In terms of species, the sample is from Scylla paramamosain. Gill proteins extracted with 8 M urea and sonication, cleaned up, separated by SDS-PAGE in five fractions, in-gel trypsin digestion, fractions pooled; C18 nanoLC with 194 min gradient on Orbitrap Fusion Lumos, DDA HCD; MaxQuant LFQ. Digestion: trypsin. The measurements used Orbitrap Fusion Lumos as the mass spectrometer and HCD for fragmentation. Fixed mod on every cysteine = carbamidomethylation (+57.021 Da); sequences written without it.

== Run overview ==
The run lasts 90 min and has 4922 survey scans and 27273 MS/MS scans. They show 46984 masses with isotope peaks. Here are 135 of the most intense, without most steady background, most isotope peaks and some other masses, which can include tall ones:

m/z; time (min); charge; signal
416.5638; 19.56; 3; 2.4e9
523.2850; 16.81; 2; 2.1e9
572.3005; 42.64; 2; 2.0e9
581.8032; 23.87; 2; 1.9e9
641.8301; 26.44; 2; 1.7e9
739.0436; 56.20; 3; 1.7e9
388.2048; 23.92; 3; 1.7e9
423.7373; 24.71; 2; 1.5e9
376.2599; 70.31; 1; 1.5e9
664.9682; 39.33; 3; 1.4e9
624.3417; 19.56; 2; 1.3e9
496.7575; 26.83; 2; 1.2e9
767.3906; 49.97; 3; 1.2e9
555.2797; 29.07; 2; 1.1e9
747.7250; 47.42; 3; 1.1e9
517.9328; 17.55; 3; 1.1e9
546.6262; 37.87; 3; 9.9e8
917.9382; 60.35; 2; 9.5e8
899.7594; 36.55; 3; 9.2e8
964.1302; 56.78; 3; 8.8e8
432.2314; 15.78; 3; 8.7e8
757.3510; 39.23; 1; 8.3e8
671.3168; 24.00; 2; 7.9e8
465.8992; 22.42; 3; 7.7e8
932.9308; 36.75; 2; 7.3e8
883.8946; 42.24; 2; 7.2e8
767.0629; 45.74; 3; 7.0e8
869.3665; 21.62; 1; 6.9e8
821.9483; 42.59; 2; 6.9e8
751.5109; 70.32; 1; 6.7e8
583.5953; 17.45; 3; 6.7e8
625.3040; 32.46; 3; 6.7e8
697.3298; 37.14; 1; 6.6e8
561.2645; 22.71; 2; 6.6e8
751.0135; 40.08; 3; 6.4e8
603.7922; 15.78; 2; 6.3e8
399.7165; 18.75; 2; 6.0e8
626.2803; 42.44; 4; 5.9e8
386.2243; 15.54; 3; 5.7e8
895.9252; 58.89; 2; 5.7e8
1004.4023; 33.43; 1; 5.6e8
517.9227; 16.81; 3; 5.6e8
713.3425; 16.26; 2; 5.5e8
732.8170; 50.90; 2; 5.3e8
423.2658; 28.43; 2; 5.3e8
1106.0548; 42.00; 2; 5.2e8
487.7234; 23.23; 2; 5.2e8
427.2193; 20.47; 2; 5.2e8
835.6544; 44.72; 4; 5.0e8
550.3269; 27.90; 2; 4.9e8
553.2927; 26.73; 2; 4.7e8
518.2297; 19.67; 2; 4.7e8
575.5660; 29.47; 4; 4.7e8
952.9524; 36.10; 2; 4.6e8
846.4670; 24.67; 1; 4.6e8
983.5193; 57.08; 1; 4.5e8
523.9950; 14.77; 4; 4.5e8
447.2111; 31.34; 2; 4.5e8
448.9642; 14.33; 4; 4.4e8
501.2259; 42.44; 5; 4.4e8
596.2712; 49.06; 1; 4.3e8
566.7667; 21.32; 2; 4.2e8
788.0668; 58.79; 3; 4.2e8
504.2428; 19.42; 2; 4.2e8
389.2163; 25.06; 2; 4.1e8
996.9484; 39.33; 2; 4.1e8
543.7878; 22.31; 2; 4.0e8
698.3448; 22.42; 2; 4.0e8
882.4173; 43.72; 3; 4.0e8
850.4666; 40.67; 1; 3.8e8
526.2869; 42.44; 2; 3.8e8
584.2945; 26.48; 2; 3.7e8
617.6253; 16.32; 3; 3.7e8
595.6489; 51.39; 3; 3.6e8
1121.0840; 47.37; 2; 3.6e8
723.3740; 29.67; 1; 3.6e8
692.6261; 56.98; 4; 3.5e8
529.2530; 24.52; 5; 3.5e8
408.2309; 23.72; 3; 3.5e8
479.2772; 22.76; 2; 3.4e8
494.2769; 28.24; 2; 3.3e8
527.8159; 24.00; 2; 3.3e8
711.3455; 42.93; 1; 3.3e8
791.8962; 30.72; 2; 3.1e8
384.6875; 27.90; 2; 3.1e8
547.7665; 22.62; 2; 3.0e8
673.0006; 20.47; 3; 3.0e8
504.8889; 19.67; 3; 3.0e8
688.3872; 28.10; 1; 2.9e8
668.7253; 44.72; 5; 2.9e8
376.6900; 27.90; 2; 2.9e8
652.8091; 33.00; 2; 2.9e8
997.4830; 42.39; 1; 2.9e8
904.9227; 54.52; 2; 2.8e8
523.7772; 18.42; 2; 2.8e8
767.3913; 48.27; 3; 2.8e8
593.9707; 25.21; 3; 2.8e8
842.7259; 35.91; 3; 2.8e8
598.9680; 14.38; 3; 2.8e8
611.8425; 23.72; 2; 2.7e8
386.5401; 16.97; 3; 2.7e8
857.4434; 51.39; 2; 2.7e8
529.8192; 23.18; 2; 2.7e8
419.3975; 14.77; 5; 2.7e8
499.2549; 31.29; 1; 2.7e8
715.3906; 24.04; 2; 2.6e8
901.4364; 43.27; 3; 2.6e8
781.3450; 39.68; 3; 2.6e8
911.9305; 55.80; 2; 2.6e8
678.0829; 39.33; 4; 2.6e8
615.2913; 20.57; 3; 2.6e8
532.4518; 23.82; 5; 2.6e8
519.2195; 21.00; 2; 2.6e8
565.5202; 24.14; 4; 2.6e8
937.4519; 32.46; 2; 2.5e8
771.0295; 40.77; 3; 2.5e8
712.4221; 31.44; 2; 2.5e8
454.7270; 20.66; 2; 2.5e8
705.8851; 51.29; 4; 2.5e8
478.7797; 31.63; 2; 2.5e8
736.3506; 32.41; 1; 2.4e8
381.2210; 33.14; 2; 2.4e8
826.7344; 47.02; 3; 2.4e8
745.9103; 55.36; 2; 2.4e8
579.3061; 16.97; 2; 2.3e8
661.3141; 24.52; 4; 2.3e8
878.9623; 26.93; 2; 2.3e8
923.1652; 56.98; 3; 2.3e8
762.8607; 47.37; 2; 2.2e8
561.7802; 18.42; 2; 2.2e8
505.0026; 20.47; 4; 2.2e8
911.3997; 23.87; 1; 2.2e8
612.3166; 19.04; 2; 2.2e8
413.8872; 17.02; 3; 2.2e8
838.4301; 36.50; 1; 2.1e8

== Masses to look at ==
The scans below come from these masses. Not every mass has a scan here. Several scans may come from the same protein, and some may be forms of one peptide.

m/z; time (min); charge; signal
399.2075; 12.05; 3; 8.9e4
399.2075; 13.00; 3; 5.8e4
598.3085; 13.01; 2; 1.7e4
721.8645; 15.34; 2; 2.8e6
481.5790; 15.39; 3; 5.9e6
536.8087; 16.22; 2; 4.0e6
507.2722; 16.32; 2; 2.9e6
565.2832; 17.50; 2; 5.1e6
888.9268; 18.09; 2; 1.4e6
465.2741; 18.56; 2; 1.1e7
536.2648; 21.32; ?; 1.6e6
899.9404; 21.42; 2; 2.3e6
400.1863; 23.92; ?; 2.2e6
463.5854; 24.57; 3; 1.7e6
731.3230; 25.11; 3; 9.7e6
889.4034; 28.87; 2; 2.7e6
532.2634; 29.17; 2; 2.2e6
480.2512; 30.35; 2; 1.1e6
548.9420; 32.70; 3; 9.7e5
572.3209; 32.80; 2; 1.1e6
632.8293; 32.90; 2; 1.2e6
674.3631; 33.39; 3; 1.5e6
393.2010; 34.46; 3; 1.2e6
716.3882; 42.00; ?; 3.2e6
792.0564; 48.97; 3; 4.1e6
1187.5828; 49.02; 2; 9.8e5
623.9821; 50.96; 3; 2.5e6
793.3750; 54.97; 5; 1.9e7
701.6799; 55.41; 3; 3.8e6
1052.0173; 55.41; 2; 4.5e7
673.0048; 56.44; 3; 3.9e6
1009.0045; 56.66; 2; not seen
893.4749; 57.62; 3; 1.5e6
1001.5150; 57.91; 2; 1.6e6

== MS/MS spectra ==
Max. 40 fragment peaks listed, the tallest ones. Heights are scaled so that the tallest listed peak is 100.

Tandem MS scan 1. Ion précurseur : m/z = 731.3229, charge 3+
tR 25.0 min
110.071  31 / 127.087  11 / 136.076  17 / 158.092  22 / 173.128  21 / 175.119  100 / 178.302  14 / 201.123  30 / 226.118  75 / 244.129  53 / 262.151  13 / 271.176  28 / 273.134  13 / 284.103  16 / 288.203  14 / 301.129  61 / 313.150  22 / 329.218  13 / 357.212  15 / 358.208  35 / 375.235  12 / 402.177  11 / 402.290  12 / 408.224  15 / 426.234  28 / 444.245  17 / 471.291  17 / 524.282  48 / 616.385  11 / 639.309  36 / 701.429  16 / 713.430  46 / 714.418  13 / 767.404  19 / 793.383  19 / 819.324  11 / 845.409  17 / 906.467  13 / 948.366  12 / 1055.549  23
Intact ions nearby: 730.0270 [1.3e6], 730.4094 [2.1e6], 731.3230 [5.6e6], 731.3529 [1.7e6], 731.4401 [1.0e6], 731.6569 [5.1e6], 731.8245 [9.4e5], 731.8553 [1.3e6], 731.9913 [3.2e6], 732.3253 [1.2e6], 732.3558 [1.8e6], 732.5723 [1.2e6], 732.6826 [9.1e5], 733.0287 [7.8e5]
Potential peptides:
- YHTSASGDEM(ox)SSLK(carb)DYVSR (very weak)
Source protein: Heat shock protein 83 (HSP90, H8Y0Y8), if the peptide is right
Interpreted peaks: y1+ = 175.119; b2+ = 301.129; y4+ = 524.282; y5+ = 639.309; Imm-H = 110.071; int. SL = 201.123; y1-NH3+ = 158.092; int. SL-CO = 173.128; y6-NH3+ = 793.383; Imm-Y = 136.076; y2+ = 262.151; a2+ = 273.134; y7-NH3+ = 906.467; b9+ = 948.366; b8+ = 819.324; b3+ = 402.177

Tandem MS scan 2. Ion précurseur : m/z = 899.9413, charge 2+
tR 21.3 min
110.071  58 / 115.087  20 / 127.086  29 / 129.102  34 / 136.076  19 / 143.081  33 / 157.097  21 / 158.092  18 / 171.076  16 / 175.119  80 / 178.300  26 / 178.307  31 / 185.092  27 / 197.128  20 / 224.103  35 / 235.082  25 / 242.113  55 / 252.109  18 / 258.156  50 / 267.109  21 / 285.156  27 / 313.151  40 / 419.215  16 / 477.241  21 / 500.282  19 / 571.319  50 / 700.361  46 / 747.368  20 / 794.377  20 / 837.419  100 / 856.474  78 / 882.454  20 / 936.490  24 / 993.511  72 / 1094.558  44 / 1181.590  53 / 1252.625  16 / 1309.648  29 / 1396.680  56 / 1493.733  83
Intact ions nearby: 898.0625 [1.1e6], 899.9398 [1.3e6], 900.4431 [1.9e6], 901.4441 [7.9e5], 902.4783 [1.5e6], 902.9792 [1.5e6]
Potential peptides:
- AAVPSGASTGVHEALEM(ox)R (weak)
- HPGKCPSVRSTCTGVR (very weak)
Source protein: Enolase (O3P69_015261, A0AAW0T5Y7), if the peptide is right
Interpreted peaks for the leading candidate: y7-CH4SO+ = 837.419; y15-CH4SO+ = 1493.733; y1+ = 175.119; y9-CH4SO+ = 993.511; Imm-H = 110.071; y14-CH4SO+ = 1396.680; y11-CH4SO+ = 1181.590; y2-CH4SO+ = 258.156; y5-CH4SO+ = 571.319; y6-CH4SO+ = 700.361; y10-CH4SO+ = 1094.558; b2+ = 143.081; y13-CH4SO+ = 1309.648; y8-CH4SO+ = 936.490; a2+ = 115.087; y4-CH4SO+ = 500.282; y1-NH3+ = 158.092; y12-CH4SO+ = 1252.625

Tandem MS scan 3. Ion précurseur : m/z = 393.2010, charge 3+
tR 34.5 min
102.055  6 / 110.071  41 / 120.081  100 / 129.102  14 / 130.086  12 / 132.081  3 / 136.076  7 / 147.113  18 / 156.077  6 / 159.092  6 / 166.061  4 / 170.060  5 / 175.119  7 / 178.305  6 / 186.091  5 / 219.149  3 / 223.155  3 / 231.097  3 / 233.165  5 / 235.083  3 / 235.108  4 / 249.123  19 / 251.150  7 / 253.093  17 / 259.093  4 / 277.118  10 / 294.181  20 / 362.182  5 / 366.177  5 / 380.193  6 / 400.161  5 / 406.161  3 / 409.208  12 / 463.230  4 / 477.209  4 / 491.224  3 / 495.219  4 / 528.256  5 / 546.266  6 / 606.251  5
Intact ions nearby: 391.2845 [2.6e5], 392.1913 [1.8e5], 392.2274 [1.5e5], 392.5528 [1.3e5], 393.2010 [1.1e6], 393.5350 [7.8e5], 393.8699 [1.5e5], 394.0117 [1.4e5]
Potential peptides:
- IFEELHN(deam)FK (very strong)
Source protein: Tyrosinase copper-binding domain-containing protein (O3P69_015327, A0AAW0T520)
Interpreted peaks: Imm-F = 120.081; Imm-H = 110.071; y2+ = 294.181; int. FE-CO = 249.123; y1+ = 147.113; int. HN(deam) = 253.093; y1-H2O+ = 129.102; y3+ = 409.208; y1-NH3+ = 130.086; int. FE = 277.118; int. LH = 251.150; int. ELH = 380.193; y4+ = 546.266; Imm-E = 102.055; int. ELH-H2O = 362.182; int. HN(deam)F = 400.161; a2+ = 233.165; int. LHN(deam) = 366.177; y4-H2O+ = 528.256; int. EE = 259.093; int. ELHN(deam) = 495.219; int. EE-CO = 231.097; int. FEE = 406.161; int. LH-CO = 223.155

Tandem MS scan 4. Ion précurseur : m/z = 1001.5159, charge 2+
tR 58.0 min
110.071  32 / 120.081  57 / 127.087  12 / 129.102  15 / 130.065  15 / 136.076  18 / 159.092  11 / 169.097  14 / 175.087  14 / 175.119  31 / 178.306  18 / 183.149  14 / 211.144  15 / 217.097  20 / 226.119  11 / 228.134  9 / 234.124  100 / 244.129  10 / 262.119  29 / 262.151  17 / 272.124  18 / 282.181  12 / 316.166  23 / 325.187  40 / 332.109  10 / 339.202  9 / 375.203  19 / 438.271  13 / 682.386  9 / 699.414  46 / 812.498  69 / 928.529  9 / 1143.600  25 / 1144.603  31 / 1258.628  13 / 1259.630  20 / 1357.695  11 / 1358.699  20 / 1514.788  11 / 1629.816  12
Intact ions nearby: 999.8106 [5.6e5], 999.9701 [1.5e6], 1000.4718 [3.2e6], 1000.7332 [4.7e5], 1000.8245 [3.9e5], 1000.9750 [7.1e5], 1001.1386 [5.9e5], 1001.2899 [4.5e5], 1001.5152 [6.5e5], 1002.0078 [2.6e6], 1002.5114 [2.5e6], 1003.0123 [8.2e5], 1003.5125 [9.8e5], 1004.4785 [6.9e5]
Potential peptides:
- NFLNGVVDSEDLPLNISR (very strong)
Source protein: a variant or close relative of Heat shock protein 83 (HSP90, H8Y0Y8)
Interpreted peaks: a2+ = 234.124; y7+ = 812.498; Imm-F = 120.081; y6+ = 699.414; int. PLN = 325.187; y10+ iso1 = 1144.603; y1+ = 175.119; b2+ = 262.119; y10+ = 1143.600; y11+ iso1 = 1259.630; b3+ = 375.203; y2+ = 262.151; int. LP = 211.144; int. LP-CO = 183.149; int. LPLN = 438.271; y11+ = 1258.628; y12+ = 1357.695; int. DSE = 332.109; int. LN = 228.134; y6-NH3+ = 682.386

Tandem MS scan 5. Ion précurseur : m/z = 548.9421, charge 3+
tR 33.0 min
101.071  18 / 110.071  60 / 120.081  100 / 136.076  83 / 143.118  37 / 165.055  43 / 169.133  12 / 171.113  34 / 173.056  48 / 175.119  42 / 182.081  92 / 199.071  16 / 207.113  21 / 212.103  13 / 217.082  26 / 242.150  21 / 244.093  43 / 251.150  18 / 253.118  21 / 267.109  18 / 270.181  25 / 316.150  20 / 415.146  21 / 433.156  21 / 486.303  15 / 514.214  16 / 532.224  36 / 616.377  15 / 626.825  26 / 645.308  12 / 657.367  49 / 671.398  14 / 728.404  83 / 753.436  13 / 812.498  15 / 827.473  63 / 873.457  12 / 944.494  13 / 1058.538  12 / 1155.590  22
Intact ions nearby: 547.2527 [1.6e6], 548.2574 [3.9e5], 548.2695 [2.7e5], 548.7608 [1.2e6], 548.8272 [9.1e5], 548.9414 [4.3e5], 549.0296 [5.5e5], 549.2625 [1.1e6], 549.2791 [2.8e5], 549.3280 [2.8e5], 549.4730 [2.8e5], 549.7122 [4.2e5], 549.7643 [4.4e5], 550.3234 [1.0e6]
Potential peptides:
- FSSAPPNASDFVIHR (very strong)
Source protein: 2-oxoglutarate dehydrogenase, mitochondrial (O3P69_000035, A0AAW0UVD4)
Interpreted peaks: Imm-F = 120.081; Imm-H = 110.071; y1+ = 175.119; y11++ = 626.825; y10+ = 1155.590; a2+ = 207.113; y5+ = 671.398; y8+ = 944.494; y9+ = 1058.538; y7+ = 873.457

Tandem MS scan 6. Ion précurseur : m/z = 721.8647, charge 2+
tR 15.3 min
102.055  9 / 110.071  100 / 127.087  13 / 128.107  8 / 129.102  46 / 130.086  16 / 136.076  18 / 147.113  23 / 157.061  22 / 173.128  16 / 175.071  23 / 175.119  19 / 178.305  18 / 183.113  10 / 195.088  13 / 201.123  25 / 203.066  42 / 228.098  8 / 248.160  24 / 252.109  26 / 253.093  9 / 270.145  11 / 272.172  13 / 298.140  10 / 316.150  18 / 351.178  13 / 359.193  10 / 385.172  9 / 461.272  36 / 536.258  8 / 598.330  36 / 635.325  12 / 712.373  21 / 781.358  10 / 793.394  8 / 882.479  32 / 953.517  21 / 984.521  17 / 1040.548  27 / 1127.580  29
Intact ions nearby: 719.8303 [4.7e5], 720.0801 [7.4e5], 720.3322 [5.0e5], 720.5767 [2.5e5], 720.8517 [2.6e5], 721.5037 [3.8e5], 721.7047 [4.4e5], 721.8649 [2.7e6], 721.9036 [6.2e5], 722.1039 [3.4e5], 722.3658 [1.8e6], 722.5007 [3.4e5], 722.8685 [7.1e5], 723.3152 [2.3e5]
Potential peptides:
- SDLSSAGLNHGGVTK (very strong)
Source protein: Uncharacterized protein (O3P69_002395, A0AAW0V6V9)
Interpreted peaks: Imm-H = 110.071; y1-H2O+ = 129.102; b2+ = 203.066; y5+ = 461.272; y6+ = 598.330; y9+ = 882.479; y12+ = 1127.580; y11+ = 1040.548; int. NH = 252.109; int. LS = 201.123; y2+ = 248.160; y1+ = 147.113; a2+ = 175.071; y7+ = 712.373; y10+ = 953.517; b3+ = 316.150; int. LS-CO = 173.128; y1-NH3+ = 130.086; int. HG = 195.088; int. HGGV = 351.178; b3-H2O+ = 298.140; int. LS-H2O = 183.113; int. LSSA = 359.193; b4-H2O+ = 385.172

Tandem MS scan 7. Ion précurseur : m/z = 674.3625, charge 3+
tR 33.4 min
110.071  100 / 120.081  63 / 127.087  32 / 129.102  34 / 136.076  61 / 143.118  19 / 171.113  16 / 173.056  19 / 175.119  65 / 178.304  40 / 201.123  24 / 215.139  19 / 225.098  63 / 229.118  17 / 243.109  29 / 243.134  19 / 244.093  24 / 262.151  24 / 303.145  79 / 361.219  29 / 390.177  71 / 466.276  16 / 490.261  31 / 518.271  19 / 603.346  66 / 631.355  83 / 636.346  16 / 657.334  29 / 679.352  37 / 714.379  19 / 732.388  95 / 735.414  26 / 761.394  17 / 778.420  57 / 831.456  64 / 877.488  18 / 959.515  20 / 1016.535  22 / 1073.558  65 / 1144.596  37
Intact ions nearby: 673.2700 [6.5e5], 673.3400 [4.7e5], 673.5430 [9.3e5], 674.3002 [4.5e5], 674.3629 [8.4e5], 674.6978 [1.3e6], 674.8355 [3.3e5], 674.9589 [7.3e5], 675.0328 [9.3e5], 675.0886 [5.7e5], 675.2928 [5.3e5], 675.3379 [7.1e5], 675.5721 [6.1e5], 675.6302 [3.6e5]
Potential peptides:
- ALK(carb)HDAVVAGGGAVELEVSR (strong)
Source protein: T-complex protein 1 subunit eta (O3P69_009881, A0AAW0SMD2)
Interpreted peaks: Imm-H = 110.071; y6+ = 732.388; y5+ = 603.346; y1+ = 175.119; y11+ = 1073.558; y7+ = 831.456; b7+ = 778.420; b6+ = 679.352; y12+ = 1144.596; y4+ = 490.261; int. AGGG = 243.109; y3+ = 361.219; y2+ = 262.151; int. VE-CO = 201.123; y10+ = 1016.535; y9+ = 959.515; int. EL = 243.134; int. AV-CO = 143.118; y6-H2O+ = 714.379; int. EL-CO = 215.139; b8+ = 877.488; int. VE = 229.118; b7-NH3+ = 761.394; int. AV = 171.113; b14-H2O++ = 636.346

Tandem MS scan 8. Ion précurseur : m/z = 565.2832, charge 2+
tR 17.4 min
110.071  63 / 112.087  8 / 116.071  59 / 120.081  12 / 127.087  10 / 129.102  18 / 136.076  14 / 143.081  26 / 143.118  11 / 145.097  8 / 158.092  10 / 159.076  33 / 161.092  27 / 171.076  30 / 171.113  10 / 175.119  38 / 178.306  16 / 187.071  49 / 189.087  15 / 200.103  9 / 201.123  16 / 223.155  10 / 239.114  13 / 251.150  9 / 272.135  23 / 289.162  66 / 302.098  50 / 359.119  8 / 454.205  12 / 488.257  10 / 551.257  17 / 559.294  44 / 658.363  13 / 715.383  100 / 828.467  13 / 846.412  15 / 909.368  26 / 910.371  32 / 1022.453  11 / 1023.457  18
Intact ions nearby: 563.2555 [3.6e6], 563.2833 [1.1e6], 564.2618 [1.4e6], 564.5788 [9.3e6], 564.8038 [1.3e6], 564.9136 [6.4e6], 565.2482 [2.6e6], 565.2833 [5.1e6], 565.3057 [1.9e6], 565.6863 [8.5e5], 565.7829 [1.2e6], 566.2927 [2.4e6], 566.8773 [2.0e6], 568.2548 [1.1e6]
Potential peptides:
- DADIGVAQANR (very strong)
Source protein: Band 7 domain-containing protein (O3P69_015469, A0AAW0T799)
Interpreted peaks: y7+ = 715.383; y2+ = 289.162; b3+ = 302.098; b2+ = 187.071; y5+ = 559.294; y1+ = 175.119; a2+ = 159.076; y2-NH3+ = 272.135; y6+ = 658.363; y8+ = 828.467; int. IG-CO = 143.118; int. IG = 171.113; y1-NH3+ = 158.092; y4+ = 488.257; int. AQ = 200.103; Imm-R-NH3 = 112.087

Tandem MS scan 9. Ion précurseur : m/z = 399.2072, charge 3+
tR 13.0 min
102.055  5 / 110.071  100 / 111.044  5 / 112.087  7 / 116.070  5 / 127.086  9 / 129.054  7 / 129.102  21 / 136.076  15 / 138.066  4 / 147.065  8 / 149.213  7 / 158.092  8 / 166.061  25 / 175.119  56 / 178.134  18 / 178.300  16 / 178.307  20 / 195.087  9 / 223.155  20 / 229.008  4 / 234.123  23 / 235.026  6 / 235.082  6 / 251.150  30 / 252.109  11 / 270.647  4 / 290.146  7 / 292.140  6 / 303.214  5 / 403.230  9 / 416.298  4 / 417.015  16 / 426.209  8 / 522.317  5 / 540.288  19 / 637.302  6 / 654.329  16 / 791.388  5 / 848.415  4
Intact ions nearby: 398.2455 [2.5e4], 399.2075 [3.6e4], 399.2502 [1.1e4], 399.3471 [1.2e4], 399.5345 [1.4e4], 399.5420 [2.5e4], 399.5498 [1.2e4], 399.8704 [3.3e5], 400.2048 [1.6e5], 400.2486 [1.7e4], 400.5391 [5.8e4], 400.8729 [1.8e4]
Potential peptides:
- LHPGHNHLDR (very strong)
Source protein: Tyrosinase copper-binding domain-containing protein (O3P69_015327, A0AAW0T520)
Interpreted peaks: Imm-H = 110.071; y1+ = 175.119; b2+ = 251.150; a2+ = 223.155; y4+ = 540.288; y5+ = 654.329; int. HN = 252.109; int. GH = 195.087; y3+ = 403.230; y1-NH3+ = 158.092; Imm-R-NH3 = 112.087; y2+ = 290.146; int. HPG = 292.140; y5-NH3+ = 637.302; y6+ = 791.388; y7+ = 848.415; y4++ = 270.647

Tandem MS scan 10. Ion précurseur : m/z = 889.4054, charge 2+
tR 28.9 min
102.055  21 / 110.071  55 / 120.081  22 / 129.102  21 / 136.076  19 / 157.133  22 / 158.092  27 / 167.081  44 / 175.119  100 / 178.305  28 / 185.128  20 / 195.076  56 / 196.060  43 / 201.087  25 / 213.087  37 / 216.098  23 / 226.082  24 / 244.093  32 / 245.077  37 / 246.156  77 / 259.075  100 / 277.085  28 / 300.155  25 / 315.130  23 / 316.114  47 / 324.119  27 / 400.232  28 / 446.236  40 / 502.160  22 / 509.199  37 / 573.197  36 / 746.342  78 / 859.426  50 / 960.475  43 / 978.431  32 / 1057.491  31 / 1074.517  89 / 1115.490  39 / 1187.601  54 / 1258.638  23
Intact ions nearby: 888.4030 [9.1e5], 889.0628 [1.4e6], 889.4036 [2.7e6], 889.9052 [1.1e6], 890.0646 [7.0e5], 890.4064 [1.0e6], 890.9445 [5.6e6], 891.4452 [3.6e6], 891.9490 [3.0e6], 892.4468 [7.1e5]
Potential peptides:
- EM(ox)ENALNTLGNEAEAR (very strong)
Source protein: Uncharacterized protein (O3P69_017345, A0AAW0TVD5)
Interpreted peaks: y1+ = 175.119; b2-H2O+ = 259.075; y10+ = 1074.517; y7+ = 746.342; y2+ = 246.156; y11+ = 1187.601; y8+ = 859.426; y9+ = 960.475; y4+ = 446.236; b2-CH4SO+ = 213.087; b5-H2O+ = 573.197; int. EN = 244.093; y10-NH3+ = 1057.491; b2+ = 277.085; y1-NH3+ = 158.092; int. EA = 201.087; int. EN-H2O = 226.082; int. ENA = 315.130; int. NT = 216.098; y12+ = 1258.638; b4-H2O+ = 502.160; int. AL-CO = 157.133; a1+ = 102.055; int. AL = 185.128

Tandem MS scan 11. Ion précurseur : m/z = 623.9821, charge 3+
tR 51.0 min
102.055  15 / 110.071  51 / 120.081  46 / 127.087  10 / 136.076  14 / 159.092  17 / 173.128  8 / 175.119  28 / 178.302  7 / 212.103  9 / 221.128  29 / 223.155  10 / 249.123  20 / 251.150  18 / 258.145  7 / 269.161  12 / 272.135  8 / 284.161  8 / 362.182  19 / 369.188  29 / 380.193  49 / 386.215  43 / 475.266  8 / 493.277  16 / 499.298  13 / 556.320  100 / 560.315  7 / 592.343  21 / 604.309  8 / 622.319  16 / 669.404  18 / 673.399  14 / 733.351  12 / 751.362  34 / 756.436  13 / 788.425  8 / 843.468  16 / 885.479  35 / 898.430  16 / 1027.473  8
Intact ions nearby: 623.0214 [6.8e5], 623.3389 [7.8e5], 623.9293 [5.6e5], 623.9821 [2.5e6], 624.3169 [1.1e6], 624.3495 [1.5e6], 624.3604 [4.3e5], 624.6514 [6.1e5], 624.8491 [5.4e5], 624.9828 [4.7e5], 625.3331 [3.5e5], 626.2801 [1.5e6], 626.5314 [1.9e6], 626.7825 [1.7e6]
Potential peptides:
- ELHIEEFESSLGLPNR (very strong)
Source protein: Tyrosinase copper-binding domain-containing protein (O3P69_015327, A0AAW0T520)
Interpreted peaks: y5+ = 556.320; Imm-H = 110.071; b3+ = 380.193; Imm-F = 120.081; y3+ = 386.215; b6+ = 751.362; y3-NH3+ = 369.188; y1+ = 175.119; b3-H2O+ = 362.182; int. LH = 251.150; y6+ = 669.404; b7+ = 898.430; b4+ = 493.277; y8+ = 843.468; b5+ = 622.319; a1+ = 102.055; y7+ = 756.436; y4+ = 499.298; b6-H2O+ = 733.351; int. LH-CO = 223.155; int. PN = 212.103; b8+ = 1027.473; b5-H2O+ = 604.309; y2-NH3+ = 272.135; b4-H2O+ = 475.266; int. SLG = 258.145

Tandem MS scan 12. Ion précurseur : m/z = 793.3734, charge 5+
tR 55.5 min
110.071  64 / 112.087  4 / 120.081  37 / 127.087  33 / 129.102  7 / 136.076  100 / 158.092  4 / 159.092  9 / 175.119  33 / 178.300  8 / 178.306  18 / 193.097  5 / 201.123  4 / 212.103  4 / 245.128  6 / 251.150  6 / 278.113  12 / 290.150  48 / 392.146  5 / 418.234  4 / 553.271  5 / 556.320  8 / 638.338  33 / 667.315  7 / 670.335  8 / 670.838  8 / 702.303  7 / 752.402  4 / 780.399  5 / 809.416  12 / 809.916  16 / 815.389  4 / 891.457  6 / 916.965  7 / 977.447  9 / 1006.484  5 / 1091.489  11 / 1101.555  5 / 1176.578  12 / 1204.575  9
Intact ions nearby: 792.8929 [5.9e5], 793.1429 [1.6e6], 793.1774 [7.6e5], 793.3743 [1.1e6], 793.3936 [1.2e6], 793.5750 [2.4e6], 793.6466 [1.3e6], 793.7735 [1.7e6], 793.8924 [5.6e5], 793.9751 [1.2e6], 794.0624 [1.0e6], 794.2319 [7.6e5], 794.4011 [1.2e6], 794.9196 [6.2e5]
Potential peptides: not identified

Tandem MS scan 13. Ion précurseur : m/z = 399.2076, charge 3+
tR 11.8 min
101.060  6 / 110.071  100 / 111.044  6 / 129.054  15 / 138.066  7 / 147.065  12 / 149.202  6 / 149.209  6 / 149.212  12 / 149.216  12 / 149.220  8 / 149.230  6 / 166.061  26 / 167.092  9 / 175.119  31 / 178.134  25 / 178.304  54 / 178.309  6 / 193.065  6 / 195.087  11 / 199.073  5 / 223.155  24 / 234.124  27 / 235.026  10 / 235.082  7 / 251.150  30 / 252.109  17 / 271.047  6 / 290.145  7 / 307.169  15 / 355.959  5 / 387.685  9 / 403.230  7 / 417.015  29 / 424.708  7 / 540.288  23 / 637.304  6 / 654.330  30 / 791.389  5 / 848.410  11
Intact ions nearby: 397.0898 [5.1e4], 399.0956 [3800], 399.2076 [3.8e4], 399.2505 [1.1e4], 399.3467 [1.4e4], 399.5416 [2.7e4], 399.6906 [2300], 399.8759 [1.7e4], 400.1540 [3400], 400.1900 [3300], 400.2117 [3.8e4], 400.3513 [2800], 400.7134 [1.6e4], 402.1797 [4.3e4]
The same precursor as scan 9. Shared peaks include that scan's b2+, y1+, y2+, y3+, y4+, y5+, y6+ and y7+.
Potential peptides:
- LHPGHNHLDR (very strong)
Source protein: Tyrosinase copper-binding domain-containing protein (O3P69_015327, A0AAW0T520)
Interpreted peaks: Imm-H = 110.071; y1+ = 175.119; y5+ = 654.330; b2+ = 251.150; a2+ = 223.155; y4+ = 540.288; int. HN = 252.109; int. GH = 195.087; y7+ = 848.410; y6-NH3++ = 387.685; int. GH-CO = 167.092; y3+ = 403.230; y7++ = 424.708; y2+ = 290.145; y5-NH3+ = 637.304; y6+ = 791.389

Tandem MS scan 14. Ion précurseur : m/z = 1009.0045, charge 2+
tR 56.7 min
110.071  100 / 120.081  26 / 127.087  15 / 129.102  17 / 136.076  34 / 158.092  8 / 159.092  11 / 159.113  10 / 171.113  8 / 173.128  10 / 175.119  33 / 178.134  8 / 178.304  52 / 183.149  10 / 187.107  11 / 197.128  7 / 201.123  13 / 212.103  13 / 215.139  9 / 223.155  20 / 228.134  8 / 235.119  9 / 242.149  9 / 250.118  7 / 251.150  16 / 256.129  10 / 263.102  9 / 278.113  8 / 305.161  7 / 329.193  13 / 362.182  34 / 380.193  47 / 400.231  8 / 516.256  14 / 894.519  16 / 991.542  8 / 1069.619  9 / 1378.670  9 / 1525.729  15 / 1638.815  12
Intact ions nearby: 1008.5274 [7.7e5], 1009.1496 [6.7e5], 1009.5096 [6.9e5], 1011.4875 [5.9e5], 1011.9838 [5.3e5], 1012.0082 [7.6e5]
Potential peptides:
- ELHIEEFESSLGLPNRF (weak)
Source protein: Tyrosinase copper-binding domain-containing protein (O3P69_015327, A0AAW0T520), if the peptide is right
Interpreted peaks: Imm-H = 110.071; b3+ = 380.193; b3-H2O+ = 362.182; Imm-F = 120.081; y4-NH3+ = 516.256; a2+ = 215.139; y12-NH3+ = 1378.670; y2-NH3+ = 305.161

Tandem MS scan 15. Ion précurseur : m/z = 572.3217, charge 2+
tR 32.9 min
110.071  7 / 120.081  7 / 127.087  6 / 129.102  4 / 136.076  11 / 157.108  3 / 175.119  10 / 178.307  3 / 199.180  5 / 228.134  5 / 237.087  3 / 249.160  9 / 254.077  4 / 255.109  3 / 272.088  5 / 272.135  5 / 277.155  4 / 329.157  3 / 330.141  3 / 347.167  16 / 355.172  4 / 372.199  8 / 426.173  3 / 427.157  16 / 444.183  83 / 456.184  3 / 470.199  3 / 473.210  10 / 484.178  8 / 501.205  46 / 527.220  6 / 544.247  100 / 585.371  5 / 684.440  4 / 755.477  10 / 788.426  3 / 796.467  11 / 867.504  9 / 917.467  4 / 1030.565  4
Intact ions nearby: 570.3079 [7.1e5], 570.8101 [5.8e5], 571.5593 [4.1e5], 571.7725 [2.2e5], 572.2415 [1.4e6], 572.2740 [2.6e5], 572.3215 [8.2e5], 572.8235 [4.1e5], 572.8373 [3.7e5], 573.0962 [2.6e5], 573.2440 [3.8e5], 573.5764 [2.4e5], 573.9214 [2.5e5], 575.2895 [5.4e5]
Potential peptides:
- DSSVAVVTPLR (strong)
Source protein: Trehalose-6-phosphate synthase (O3P69_007284, A0AAW0V2I1)
Interpreted peaks: y1+ = 175.119; y7+ = 755.477; y5+ = 585.371; b3-H2O+ = 272.088; y6+ = 684.440; y1-H2O+ = 157.108

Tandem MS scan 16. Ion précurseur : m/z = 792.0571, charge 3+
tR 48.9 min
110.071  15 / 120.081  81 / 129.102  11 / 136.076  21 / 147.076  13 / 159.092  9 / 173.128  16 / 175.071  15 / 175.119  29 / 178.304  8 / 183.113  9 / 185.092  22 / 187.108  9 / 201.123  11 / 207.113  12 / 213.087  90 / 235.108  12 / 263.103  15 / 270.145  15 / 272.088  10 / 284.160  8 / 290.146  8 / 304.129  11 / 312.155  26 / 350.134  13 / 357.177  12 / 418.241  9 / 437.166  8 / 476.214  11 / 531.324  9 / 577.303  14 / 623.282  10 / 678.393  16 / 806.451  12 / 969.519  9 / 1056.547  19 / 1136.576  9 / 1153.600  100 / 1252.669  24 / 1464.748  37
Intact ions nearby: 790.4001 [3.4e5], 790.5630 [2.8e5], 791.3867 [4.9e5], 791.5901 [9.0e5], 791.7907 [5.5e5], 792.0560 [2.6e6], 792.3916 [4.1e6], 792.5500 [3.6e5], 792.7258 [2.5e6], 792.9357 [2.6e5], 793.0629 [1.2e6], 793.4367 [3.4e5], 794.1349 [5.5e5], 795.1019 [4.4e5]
Potential peptides:
- SSFDSSVTVPDVPSYQFIKDR (very strong)
Source protein: Tyrosinase copper-binding domain-containing protein (O3P69_015327, A0AAW0T520)
Interpreted peaks: y9+ = 1153.600; int. PD = 213.087; Imm-F = 120.081; y12+ = 1464.748; y1+ = 175.119; int. VPD = 312.155; y10+ = 1252.669; int. PS = 185.092; Imm-Y = 136.076; y8+ = 1056.547; int. VT-CO = 173.128; y5+ = 678.393; int. FD = 263.103; b2+ = 175.071; y9++ = 577.303; a2+ = 147.076; int. SFD = 350.134; y6+ = 806.451; int. SF-CO = 207.113; int. SF = 235.108; b3-H2O+ = 304.129; int. VT = 201.123; int. PSYQ = 476.214; int. PSYQF = 623.282; y9-NH3+ = 1136.576; int. VT-H2O = 183.113; y7+ = 969.519; int. SV = 187.108; y3+ = 418.241; y4+ = 531.324; b4+ = 437.166; int. VPS = 284.160; y2+ = 290.146

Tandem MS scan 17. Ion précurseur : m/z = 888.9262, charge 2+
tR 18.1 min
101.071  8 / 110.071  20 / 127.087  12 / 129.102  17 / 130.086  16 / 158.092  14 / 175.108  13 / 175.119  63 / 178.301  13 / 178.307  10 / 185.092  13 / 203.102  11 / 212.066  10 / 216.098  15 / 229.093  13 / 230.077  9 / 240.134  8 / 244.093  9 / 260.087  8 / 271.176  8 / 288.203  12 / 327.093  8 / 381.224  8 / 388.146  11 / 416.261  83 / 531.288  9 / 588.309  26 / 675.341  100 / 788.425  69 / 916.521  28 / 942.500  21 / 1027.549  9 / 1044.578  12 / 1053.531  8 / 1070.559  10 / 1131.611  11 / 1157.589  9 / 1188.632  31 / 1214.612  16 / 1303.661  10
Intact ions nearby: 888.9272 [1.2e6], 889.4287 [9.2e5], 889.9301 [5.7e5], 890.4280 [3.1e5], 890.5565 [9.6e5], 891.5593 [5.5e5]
Potential peptides: none found

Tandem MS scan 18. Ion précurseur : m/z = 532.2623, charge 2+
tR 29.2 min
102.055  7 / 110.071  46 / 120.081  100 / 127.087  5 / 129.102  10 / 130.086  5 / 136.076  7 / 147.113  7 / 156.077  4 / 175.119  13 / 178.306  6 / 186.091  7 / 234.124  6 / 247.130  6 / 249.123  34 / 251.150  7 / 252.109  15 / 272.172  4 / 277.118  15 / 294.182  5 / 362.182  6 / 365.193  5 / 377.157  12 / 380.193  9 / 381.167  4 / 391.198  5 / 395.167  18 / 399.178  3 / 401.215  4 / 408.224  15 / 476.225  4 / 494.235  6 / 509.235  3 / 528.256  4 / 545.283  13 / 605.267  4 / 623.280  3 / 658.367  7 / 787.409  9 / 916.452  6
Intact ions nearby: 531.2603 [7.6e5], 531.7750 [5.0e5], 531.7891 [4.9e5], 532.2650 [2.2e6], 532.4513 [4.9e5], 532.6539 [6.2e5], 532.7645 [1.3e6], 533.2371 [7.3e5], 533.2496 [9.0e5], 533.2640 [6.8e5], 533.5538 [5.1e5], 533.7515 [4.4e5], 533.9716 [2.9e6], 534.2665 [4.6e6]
Potential peptides:
- FEELHNFK (very strong)
Source protein: Tyrosinase copper-binding domain-containing protein (O3P69_015327, A0AAW0T520)
Interpreted peaks: Imm-F = 120.081; Imm-H = 110.071; a2+ = 249.123; int. HN = 252.109; y3+ = 408.224; b2+ = 277.118; y4+ = 545.283; y1-H2O+ = 129.102; int. ELH = 380.193; y6+ = 787.409; Imm-E = 102.055; y1+ = 147.113; y5+ = 658.367; int. LH = 251.150; y7+ = 916.452; int. ELHN = 494.235; int. ELH-H2O = 362.182; y1-NH3+ = 130.086; y3-NH3+ = 391.198; y2+ = 294.182; int. LHN = 365.193; y4-NH3+ = 528.256; int. HNF = 399.178; int. EELH = 509.235

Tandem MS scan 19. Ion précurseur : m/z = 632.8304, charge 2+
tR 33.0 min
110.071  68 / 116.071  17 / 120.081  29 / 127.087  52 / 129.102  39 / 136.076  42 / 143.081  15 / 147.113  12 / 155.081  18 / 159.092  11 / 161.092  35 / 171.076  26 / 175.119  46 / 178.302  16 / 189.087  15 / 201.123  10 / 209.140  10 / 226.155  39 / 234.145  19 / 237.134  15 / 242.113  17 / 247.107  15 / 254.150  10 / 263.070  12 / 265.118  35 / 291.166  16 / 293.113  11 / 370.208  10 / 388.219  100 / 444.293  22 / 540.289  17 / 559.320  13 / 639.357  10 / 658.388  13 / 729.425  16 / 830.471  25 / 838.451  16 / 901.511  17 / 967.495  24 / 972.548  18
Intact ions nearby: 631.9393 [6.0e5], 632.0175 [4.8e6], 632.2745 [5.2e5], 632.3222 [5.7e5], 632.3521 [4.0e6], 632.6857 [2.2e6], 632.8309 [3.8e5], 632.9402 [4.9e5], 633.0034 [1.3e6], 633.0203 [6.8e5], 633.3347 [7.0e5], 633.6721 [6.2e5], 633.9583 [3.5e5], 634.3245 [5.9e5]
Potential peptides:
- EYAATAVDVIGR (very strong)
Source protein: Glycerol-3-phosphate dehydrogenase (O3P69_020552, A0AAW0TMB9)
Interpreted peaks: y1+ = 175.119; Imm-Y = 136.076; a2+ = 265.118; y8+ = 830.471; y4+ = 444.293; y10+ = 972.548; y9+ = 901.511; y7+ = 729.425; y6+ = 658.388; y5+ = 559.320; b2+ = 293.113

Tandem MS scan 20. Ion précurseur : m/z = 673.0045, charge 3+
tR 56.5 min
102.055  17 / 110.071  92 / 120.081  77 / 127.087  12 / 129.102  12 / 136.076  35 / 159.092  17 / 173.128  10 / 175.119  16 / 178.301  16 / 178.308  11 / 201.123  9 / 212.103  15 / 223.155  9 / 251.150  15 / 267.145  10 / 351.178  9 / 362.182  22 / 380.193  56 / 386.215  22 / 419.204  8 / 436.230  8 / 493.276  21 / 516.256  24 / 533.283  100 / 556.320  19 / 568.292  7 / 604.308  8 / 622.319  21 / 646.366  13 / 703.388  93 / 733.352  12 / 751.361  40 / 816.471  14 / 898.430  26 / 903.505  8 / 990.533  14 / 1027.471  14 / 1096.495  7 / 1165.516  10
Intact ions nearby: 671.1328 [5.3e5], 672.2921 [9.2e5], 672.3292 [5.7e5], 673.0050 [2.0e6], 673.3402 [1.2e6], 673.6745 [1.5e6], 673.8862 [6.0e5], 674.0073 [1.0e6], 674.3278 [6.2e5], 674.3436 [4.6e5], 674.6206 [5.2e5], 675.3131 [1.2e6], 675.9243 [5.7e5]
Against scan 11, this peptide measures about 147.07 Da heavier. Recurring here: scan 11's b3+, b4+, b5+, b6+, b7+ and b8+. Shifted by that mass: scan 11's y3+ to 533.283 (y4+ here), y4+ to 646.366 (y5+ here), y5+ to 703.388 (y6+ here), y6+ to 816.471 (y7+ here), y7+ to 903.505 (y8+ here).
Potential peptides:
- ELHIEEFESSLGLPNRF (very strong)
Source protein: Tyrosinase copper-binding domain-containing protein (O3P69_015327, A0AAW0T520)
Interpreted peaks: y4+ = 533.283; y6+ = 703.388; Imm-H = 110.071; Imm-F = 120.081; b3+ = 380.193; b6+ = 751.361; b7+ = 898.430; y4-NH3+ = 516.256; b3-H2O+ = 362.182; b5+ = 622.319; b4+ = 493.276; a1+ = 102.055; int. PN = 212.103; int. LH = 251.150; y7+ = 816.471; b8+ = 1027.471; y9+ = 990.533; y5+ = 646.366; b6-H2O+ = 733.352; y4++ = 267.145; int. SL-CO = 173.128; int. SL = 201.123; int. LH-CO = 223.155; b5-H2O+ = 604.308; y3-NH3+ = 419.204; y3+ = 436.230; y8+ = 903.505; b9-H2O+ = 1096.495

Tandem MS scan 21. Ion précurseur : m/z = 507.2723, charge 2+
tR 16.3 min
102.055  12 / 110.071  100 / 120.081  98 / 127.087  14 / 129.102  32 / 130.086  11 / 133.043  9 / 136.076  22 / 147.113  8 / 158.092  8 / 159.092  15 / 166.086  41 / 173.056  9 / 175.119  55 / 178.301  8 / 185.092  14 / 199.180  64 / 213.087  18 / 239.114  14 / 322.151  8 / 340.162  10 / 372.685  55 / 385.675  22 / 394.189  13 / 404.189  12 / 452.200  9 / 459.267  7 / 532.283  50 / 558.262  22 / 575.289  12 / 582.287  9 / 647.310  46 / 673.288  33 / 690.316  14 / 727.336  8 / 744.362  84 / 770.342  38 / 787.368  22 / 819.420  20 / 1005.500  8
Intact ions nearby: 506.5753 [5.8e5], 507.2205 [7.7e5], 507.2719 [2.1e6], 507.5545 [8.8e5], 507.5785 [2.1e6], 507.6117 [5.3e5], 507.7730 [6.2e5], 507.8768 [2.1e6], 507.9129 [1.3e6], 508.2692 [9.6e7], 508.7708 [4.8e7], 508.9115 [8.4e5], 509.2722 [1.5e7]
Potential peptides:
- LIPDK(carb)NDR (strong)
Source protein: Heat shock protein 83 (HSP90, H8Y0Y8)
Interpreted peaks: a2+ = 199.180; y1+ = 175.119; y6-NH3+ = 770.342; y5-NH3+ = 673.288; y6-NH3++ = 385.675; y6+ = 787.368; y4-NH3+ = 558.262; y5+ = 690.316; y6++ = 394.189; y3+ = 404.189; y4+ = 575.289; y1-NH3+ = 158.092

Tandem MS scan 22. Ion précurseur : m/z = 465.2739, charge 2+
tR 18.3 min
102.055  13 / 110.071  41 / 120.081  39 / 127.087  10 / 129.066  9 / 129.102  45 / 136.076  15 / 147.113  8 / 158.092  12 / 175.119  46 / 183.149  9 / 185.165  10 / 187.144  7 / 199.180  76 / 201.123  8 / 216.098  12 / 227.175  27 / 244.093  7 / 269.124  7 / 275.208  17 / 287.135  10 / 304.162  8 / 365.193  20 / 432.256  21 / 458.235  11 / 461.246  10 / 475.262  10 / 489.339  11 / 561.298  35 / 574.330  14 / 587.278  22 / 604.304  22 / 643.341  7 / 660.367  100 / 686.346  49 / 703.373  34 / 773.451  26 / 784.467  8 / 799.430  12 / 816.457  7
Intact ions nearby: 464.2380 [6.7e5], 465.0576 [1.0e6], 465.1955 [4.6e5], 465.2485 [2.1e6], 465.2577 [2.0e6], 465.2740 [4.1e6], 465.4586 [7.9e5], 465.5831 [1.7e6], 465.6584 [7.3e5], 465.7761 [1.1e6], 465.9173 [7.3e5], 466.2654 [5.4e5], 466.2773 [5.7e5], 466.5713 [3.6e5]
Potential peptides:
- LLVEK(carb)ER (strong)
Source protein: Heat shock protein 83 (HSP90, H8Y0Y8)
Interpreted peaks: a2+ = 199.180; y5-NH3+ = 686.346; y1+ = 175.119; y5+ = 703.373; b2+ = 227.175; y4+ = 604.304; y4-NH3+ = 587.278; Imm-E = 102.055; y6-NH3+ = 799.430; y1-NH3+ = 158.092; y3-NH3+ = 458.235; y3+ = 475.262; y2-NH3+ = 287.135; y2+ = 304.162; y6+ = 816.457

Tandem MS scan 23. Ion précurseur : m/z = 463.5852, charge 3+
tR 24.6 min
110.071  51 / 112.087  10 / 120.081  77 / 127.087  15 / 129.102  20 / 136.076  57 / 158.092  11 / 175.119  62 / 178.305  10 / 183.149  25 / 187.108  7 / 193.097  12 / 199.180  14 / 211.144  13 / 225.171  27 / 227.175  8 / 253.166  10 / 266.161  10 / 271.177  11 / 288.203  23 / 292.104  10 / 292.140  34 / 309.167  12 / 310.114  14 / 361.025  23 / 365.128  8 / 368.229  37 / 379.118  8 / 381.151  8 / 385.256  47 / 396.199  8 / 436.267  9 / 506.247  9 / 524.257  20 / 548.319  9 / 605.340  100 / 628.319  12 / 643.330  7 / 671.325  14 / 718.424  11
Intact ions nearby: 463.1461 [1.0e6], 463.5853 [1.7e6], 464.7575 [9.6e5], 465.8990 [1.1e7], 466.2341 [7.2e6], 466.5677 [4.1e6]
Potential peptides:
- K(carb)HSQFIGYPIR (moderate)
- (carb)-KHSQFIGYPIR (very weak)
Source protein: Heat shock protein 83 (HSP90, H8Y0Y8)
Interpreted peaks for the leading candidate: y5+ = 605.340; Imm-F = 120.081; y1+ = 175.119; Imm-Y = 136.076; Imm-H = 110.071; y3+ = 385.256; y3-NH3+ = 368.229; b2-NH3+ = 292.140; int. PI-CO = 183.149; y2+ = 288.203; b4+ = 524.257; b5+ = 671.325; int. PI = 211.144; b2+ = 309.167; y1-NH3+ = 158.092; y6+ = 718.424; y2-NH3+ = 271.177; Imm-R-NH3 = 112.087; y4+ = 548.319; b4-H2O+ = 506.247; b3+ = 396.199; a5+ = 643.330

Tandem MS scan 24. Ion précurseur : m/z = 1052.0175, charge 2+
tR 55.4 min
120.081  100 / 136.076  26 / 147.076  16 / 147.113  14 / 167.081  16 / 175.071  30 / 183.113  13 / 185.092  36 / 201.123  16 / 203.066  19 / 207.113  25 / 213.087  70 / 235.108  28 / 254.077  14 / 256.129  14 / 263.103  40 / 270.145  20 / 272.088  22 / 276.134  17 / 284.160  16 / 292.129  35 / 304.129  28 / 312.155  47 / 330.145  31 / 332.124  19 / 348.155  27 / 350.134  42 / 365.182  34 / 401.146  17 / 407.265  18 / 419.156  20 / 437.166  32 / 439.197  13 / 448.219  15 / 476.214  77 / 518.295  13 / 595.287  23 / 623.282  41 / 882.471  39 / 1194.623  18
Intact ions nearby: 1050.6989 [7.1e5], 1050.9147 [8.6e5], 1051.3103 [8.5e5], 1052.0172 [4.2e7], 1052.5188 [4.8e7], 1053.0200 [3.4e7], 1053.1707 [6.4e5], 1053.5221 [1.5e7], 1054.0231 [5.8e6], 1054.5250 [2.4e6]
Relative to scan 16, this peptide measures about 271.13 Da lighter. Recurring here: that scan's b2+ and b4+. Moved by the same mass: that scan's y3+ to 147.113 (y1+ here), y5+ to 407.265 (y3+ here), y9+ to 882.471 (y7+ here).
Potential peptides:
- SSFDSSVTVPDVPSYQFIK (strong)
Source protein: Tyrosinase copper-binding domain-containing protein (O3P69_015327, A0AAW0T520)
Interpreted peaks: Imm-F = 120.081; int. PSYQ = 476.214; int. VPD = 312.155; int. SFD = 350.134; int. PSYQF = 623.282; y7+ = 882.471; b4+ = 437.166; int. PSY-H2O = 330.145; b2+ = 175.071; b3-H2O+ = 304.129; int. PSY = 348.155; Imm-Y = 136.076; b4-H2O+ = 419.156; int. SFD-H2O = 332.124; y3+ = 407.265; a2+ = 147.076; int. VPS = 284.160; y1+ = 147.113; y4-NH3+ = 518.295; int. YQF = 439.197

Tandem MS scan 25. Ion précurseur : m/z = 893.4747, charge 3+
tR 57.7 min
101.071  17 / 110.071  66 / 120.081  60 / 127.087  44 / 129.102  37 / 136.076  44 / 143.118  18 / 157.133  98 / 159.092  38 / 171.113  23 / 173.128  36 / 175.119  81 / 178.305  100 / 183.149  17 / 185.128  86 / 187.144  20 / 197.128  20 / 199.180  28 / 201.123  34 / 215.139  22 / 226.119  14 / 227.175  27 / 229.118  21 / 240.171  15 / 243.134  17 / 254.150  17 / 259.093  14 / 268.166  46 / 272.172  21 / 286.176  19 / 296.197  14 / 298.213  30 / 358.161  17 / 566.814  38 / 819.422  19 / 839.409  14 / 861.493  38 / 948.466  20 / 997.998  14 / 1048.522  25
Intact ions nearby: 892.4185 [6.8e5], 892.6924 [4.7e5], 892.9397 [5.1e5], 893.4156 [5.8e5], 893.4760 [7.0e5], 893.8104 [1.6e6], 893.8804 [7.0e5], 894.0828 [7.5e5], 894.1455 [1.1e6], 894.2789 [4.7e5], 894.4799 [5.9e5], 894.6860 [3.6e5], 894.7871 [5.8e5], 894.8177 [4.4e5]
Potential peptides:
- AILATLTVEEVYQDRDQFAQLVR (strong)
Source protein: Band 7 domain-containing protein (O3P69_015469, A0AAW0T799)
Interpreted peaks: a2+ = 157.133; b2+ = 185.128; y1+ = 175.119; Imm-F = 120.081; int. LAT-H2O = 268.166; Imm-Y = 136.076; y9++ = 566.814; y7+ = 861.493; int. TV-CO = 173.128; int. TV = 201.123; b3+ = 298.213; int. IL-CO = 199.180; int. IL = 227.175; y17++ = 1048.522; int. TL = 215.139; int. VE = 229.118; y15++ = 948.466; int. TL-CO = 187.144; int. TL-H2O = 197.128; y13++ = 819.422; int. LAT = 286.176; int. VEE = 358.161; Imm-Q = 101.071; int. EE = 259.093; y16++ = 997.998

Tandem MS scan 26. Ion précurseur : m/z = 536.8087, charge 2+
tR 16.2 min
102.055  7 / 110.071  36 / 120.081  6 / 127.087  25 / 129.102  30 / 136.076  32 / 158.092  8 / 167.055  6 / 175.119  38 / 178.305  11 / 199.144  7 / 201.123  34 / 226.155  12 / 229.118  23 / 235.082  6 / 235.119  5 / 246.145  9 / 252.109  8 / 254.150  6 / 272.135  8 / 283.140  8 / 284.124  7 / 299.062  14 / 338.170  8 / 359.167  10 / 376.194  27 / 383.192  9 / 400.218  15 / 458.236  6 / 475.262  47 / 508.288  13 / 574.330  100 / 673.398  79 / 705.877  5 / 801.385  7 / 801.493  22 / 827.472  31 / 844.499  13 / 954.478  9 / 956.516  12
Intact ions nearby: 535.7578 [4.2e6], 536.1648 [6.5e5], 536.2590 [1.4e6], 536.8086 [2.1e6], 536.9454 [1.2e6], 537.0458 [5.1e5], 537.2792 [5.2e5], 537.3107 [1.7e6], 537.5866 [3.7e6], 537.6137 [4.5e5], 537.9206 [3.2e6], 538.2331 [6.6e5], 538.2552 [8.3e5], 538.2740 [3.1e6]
Potential peptides:
- VEK(carb)VVVSNR (strong)
Source protein: Heat shock protein 83 (HSP90, H8Y0Y8)
Interpreted peaks: y5+ = 574.330; y6+ = 673.398; y4+ = 475.262; y1+ = 175.119; a2+ = 201.123; y7-NH3+ = 827.472; y3+ = 376.194; b2+ = 229.118; b3+ = 400.218; y7+ = 844.499; y8-NH3+ = 956.516; y3-NH3+ = 359.167; b3-NH3+ = 383.192; y2-NH3+ = 272.135; y1-NH3+ = 158.092; int. VV = 199.144; Imm-E = 102.055; y4-NH3+ = 458.236

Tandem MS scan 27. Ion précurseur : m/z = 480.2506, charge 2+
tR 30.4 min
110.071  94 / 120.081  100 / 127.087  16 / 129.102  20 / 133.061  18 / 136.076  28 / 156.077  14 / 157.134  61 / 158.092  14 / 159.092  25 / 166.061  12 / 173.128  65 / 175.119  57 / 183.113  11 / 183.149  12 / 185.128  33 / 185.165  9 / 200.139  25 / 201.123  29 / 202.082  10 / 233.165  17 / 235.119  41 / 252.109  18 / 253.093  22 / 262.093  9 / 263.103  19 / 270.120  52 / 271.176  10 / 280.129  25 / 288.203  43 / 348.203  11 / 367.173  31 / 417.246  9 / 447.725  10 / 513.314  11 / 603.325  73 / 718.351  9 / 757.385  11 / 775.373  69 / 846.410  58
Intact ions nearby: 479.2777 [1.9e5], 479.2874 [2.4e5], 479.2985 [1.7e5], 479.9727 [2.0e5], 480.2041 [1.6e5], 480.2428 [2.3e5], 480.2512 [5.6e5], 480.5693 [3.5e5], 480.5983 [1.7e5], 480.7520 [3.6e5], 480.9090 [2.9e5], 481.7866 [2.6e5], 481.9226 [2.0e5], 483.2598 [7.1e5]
Potential peptides:
- LAGDWELR (very strong)
Source protein: Lipoxygenase (O3P69_003878, A0AAW0UHE3)
Interpreted peaks: y4+ = 603.325; y6+ = 775.373; a2+ = 157.134; y7+ = 846.410; y1+ = 175.119; y2+ = 288.203; b2+ = 185.128; Imm-W = 159.092; y1-NH3+ = 158.092; y2-NH3+ = 271.176; y3+ = 417.246; y5+ = 718.351

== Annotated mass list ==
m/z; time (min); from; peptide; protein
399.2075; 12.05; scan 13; LHPGHNHLDR; Tyrosinase copper-binding domain-containing protein (A0AAW0T520)
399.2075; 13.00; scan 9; LHPGHNHLDR; Tyrosinase copper-binding domain-containing protein (A0AAW0T520)
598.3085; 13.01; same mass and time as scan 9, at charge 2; LHPGHNHLDR; Tyrosinase copper-binding domain-containing protein (A0AAW0T520)
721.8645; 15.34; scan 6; SDLSSAGLNHGGVTK; Uncharacterized protein (A0AAW0V6V9)
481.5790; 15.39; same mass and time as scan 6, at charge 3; SDLSSAGLNHGGVTK; Uncharacterized protein (A0AAW0V6V9)
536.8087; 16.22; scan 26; VEK(carb)VVVSNR; HSP90
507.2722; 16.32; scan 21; LIPDK(carb)NDR; HSP90
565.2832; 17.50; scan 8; DADIGVAQANR; Band 7 domain-containing protein (A0AAW0T799)
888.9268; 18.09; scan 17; unknown; -
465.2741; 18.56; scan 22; LLVEK(carb)ER; HSP90
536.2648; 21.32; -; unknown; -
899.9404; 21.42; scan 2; AAVPSGASTGVHEALEM(ox)R (only a guess); Enolase (A0AAW0T5Y7), if the peptide is right
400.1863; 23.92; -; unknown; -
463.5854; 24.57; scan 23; K(carb)HSQFIGYPIR (site uncertain); HSP90
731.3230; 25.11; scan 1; YHTSASGDEM(ox)SSLK(carb)DYVSR (only a guess); HSP90, if the peptide is right
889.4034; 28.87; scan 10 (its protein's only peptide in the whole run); EM(ox)ENALNTLGNEAEAR; Uncharacterized protein (A0AAW0TVD5) (rests on one peptide)
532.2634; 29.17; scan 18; FEELHNFK; Tyrosinase copper-binding domain-containing protein (A0AAW0T520)
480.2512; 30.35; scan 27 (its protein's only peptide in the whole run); LAGDWELR; Lipoxygenase (A0AAW0UHE3) (rests on one peptide)
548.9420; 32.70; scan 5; FSSAPPNASDFVIHR; 2-oxoglutarate dehydrogenase, mitochondrial (A0AAW0UVD4)
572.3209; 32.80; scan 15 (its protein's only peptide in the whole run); DSSVAVVTPLR; Trehalose-6-phosphate synthase (A0AAW0V2I1) (rests on one peptide)
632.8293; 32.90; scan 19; EYAATAVDVIGR; Glycerol-3-phosphate dehydrogenase (A0AAW0TMB9)
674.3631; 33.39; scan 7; ALK(carb)HDAVVAGGGAVELEVSR; T-complex protein 1 subunit eta (A0AAW0SMD2)
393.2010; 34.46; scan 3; IFEELHN(deam)FK; Tyrosinase copper-binding domain-containing protein (A0AAW0T520)
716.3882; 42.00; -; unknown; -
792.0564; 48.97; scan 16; SSFDSSVTVPDVPSYQFIKDR; Tyrosinase copper-binding domain-containing protein (A0AAW0T520)
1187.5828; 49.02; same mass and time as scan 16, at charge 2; SSFDSSVTVPDVPSYQFIKDR; Tyrosinase copper-binding domain-containing protein (A0AAW0T520)
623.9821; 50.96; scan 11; ELHIEEFESSLGLPNR; Tyrosinase copper-binding domain-containing protein (A0AAW0T520)
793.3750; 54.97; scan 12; unknown; -
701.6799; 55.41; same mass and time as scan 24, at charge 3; SSFDSSVTVPDVPSYQFIK; Tyrosinase copper-binding domain-containing protein (A0AAW0T520)
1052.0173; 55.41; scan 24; SSFDSSVTVPDVPSYQFIK; Tyrosinase copper-binding domain-containing protein (A0AAW0T520)
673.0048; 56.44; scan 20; ELHIEEFESSLGLPNRF; Tyrosinase copper-binding domain-containing protein (A0AAW0T520)
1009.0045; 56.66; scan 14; ELHIEEFESSLGLPNRF (only a guess); Tyrosinase copper-binding domain-containing protein (A0AAW0T520), if the peptide is right
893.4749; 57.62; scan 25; AILATLTVEEVYQDRDQFAQLVR; Band 7 domain-containing protein (A0AAW0T799)
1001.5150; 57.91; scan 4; NFLNGVVDSEDLPLNISR; a variant or close relative of HSP90

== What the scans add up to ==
- Scans 3, 9, 11, 13, 16, 18, 20 and 24: 7 peptides of Tyrosinase copper-binding domain-containing protein (O3P69_015327, A0AAW0T520). These scans cover residues 529-559, 569-585 and 650-658 of its 668 residues. Scan 14 may belong here too.
- Scans 4, 21, 22, 23 and 26: 5 peptides of Heat shock protein 83 (HSP90, H8Y0Y8) or of its close relatives. Scan 1 may belong here too.
- Scans 8 and 25: 2 peptides of Band 7 domain-containing protein (O3P69_015469, A0AAW0T799). These scans cover residues 129-151 and 194-204 of its 559 residues.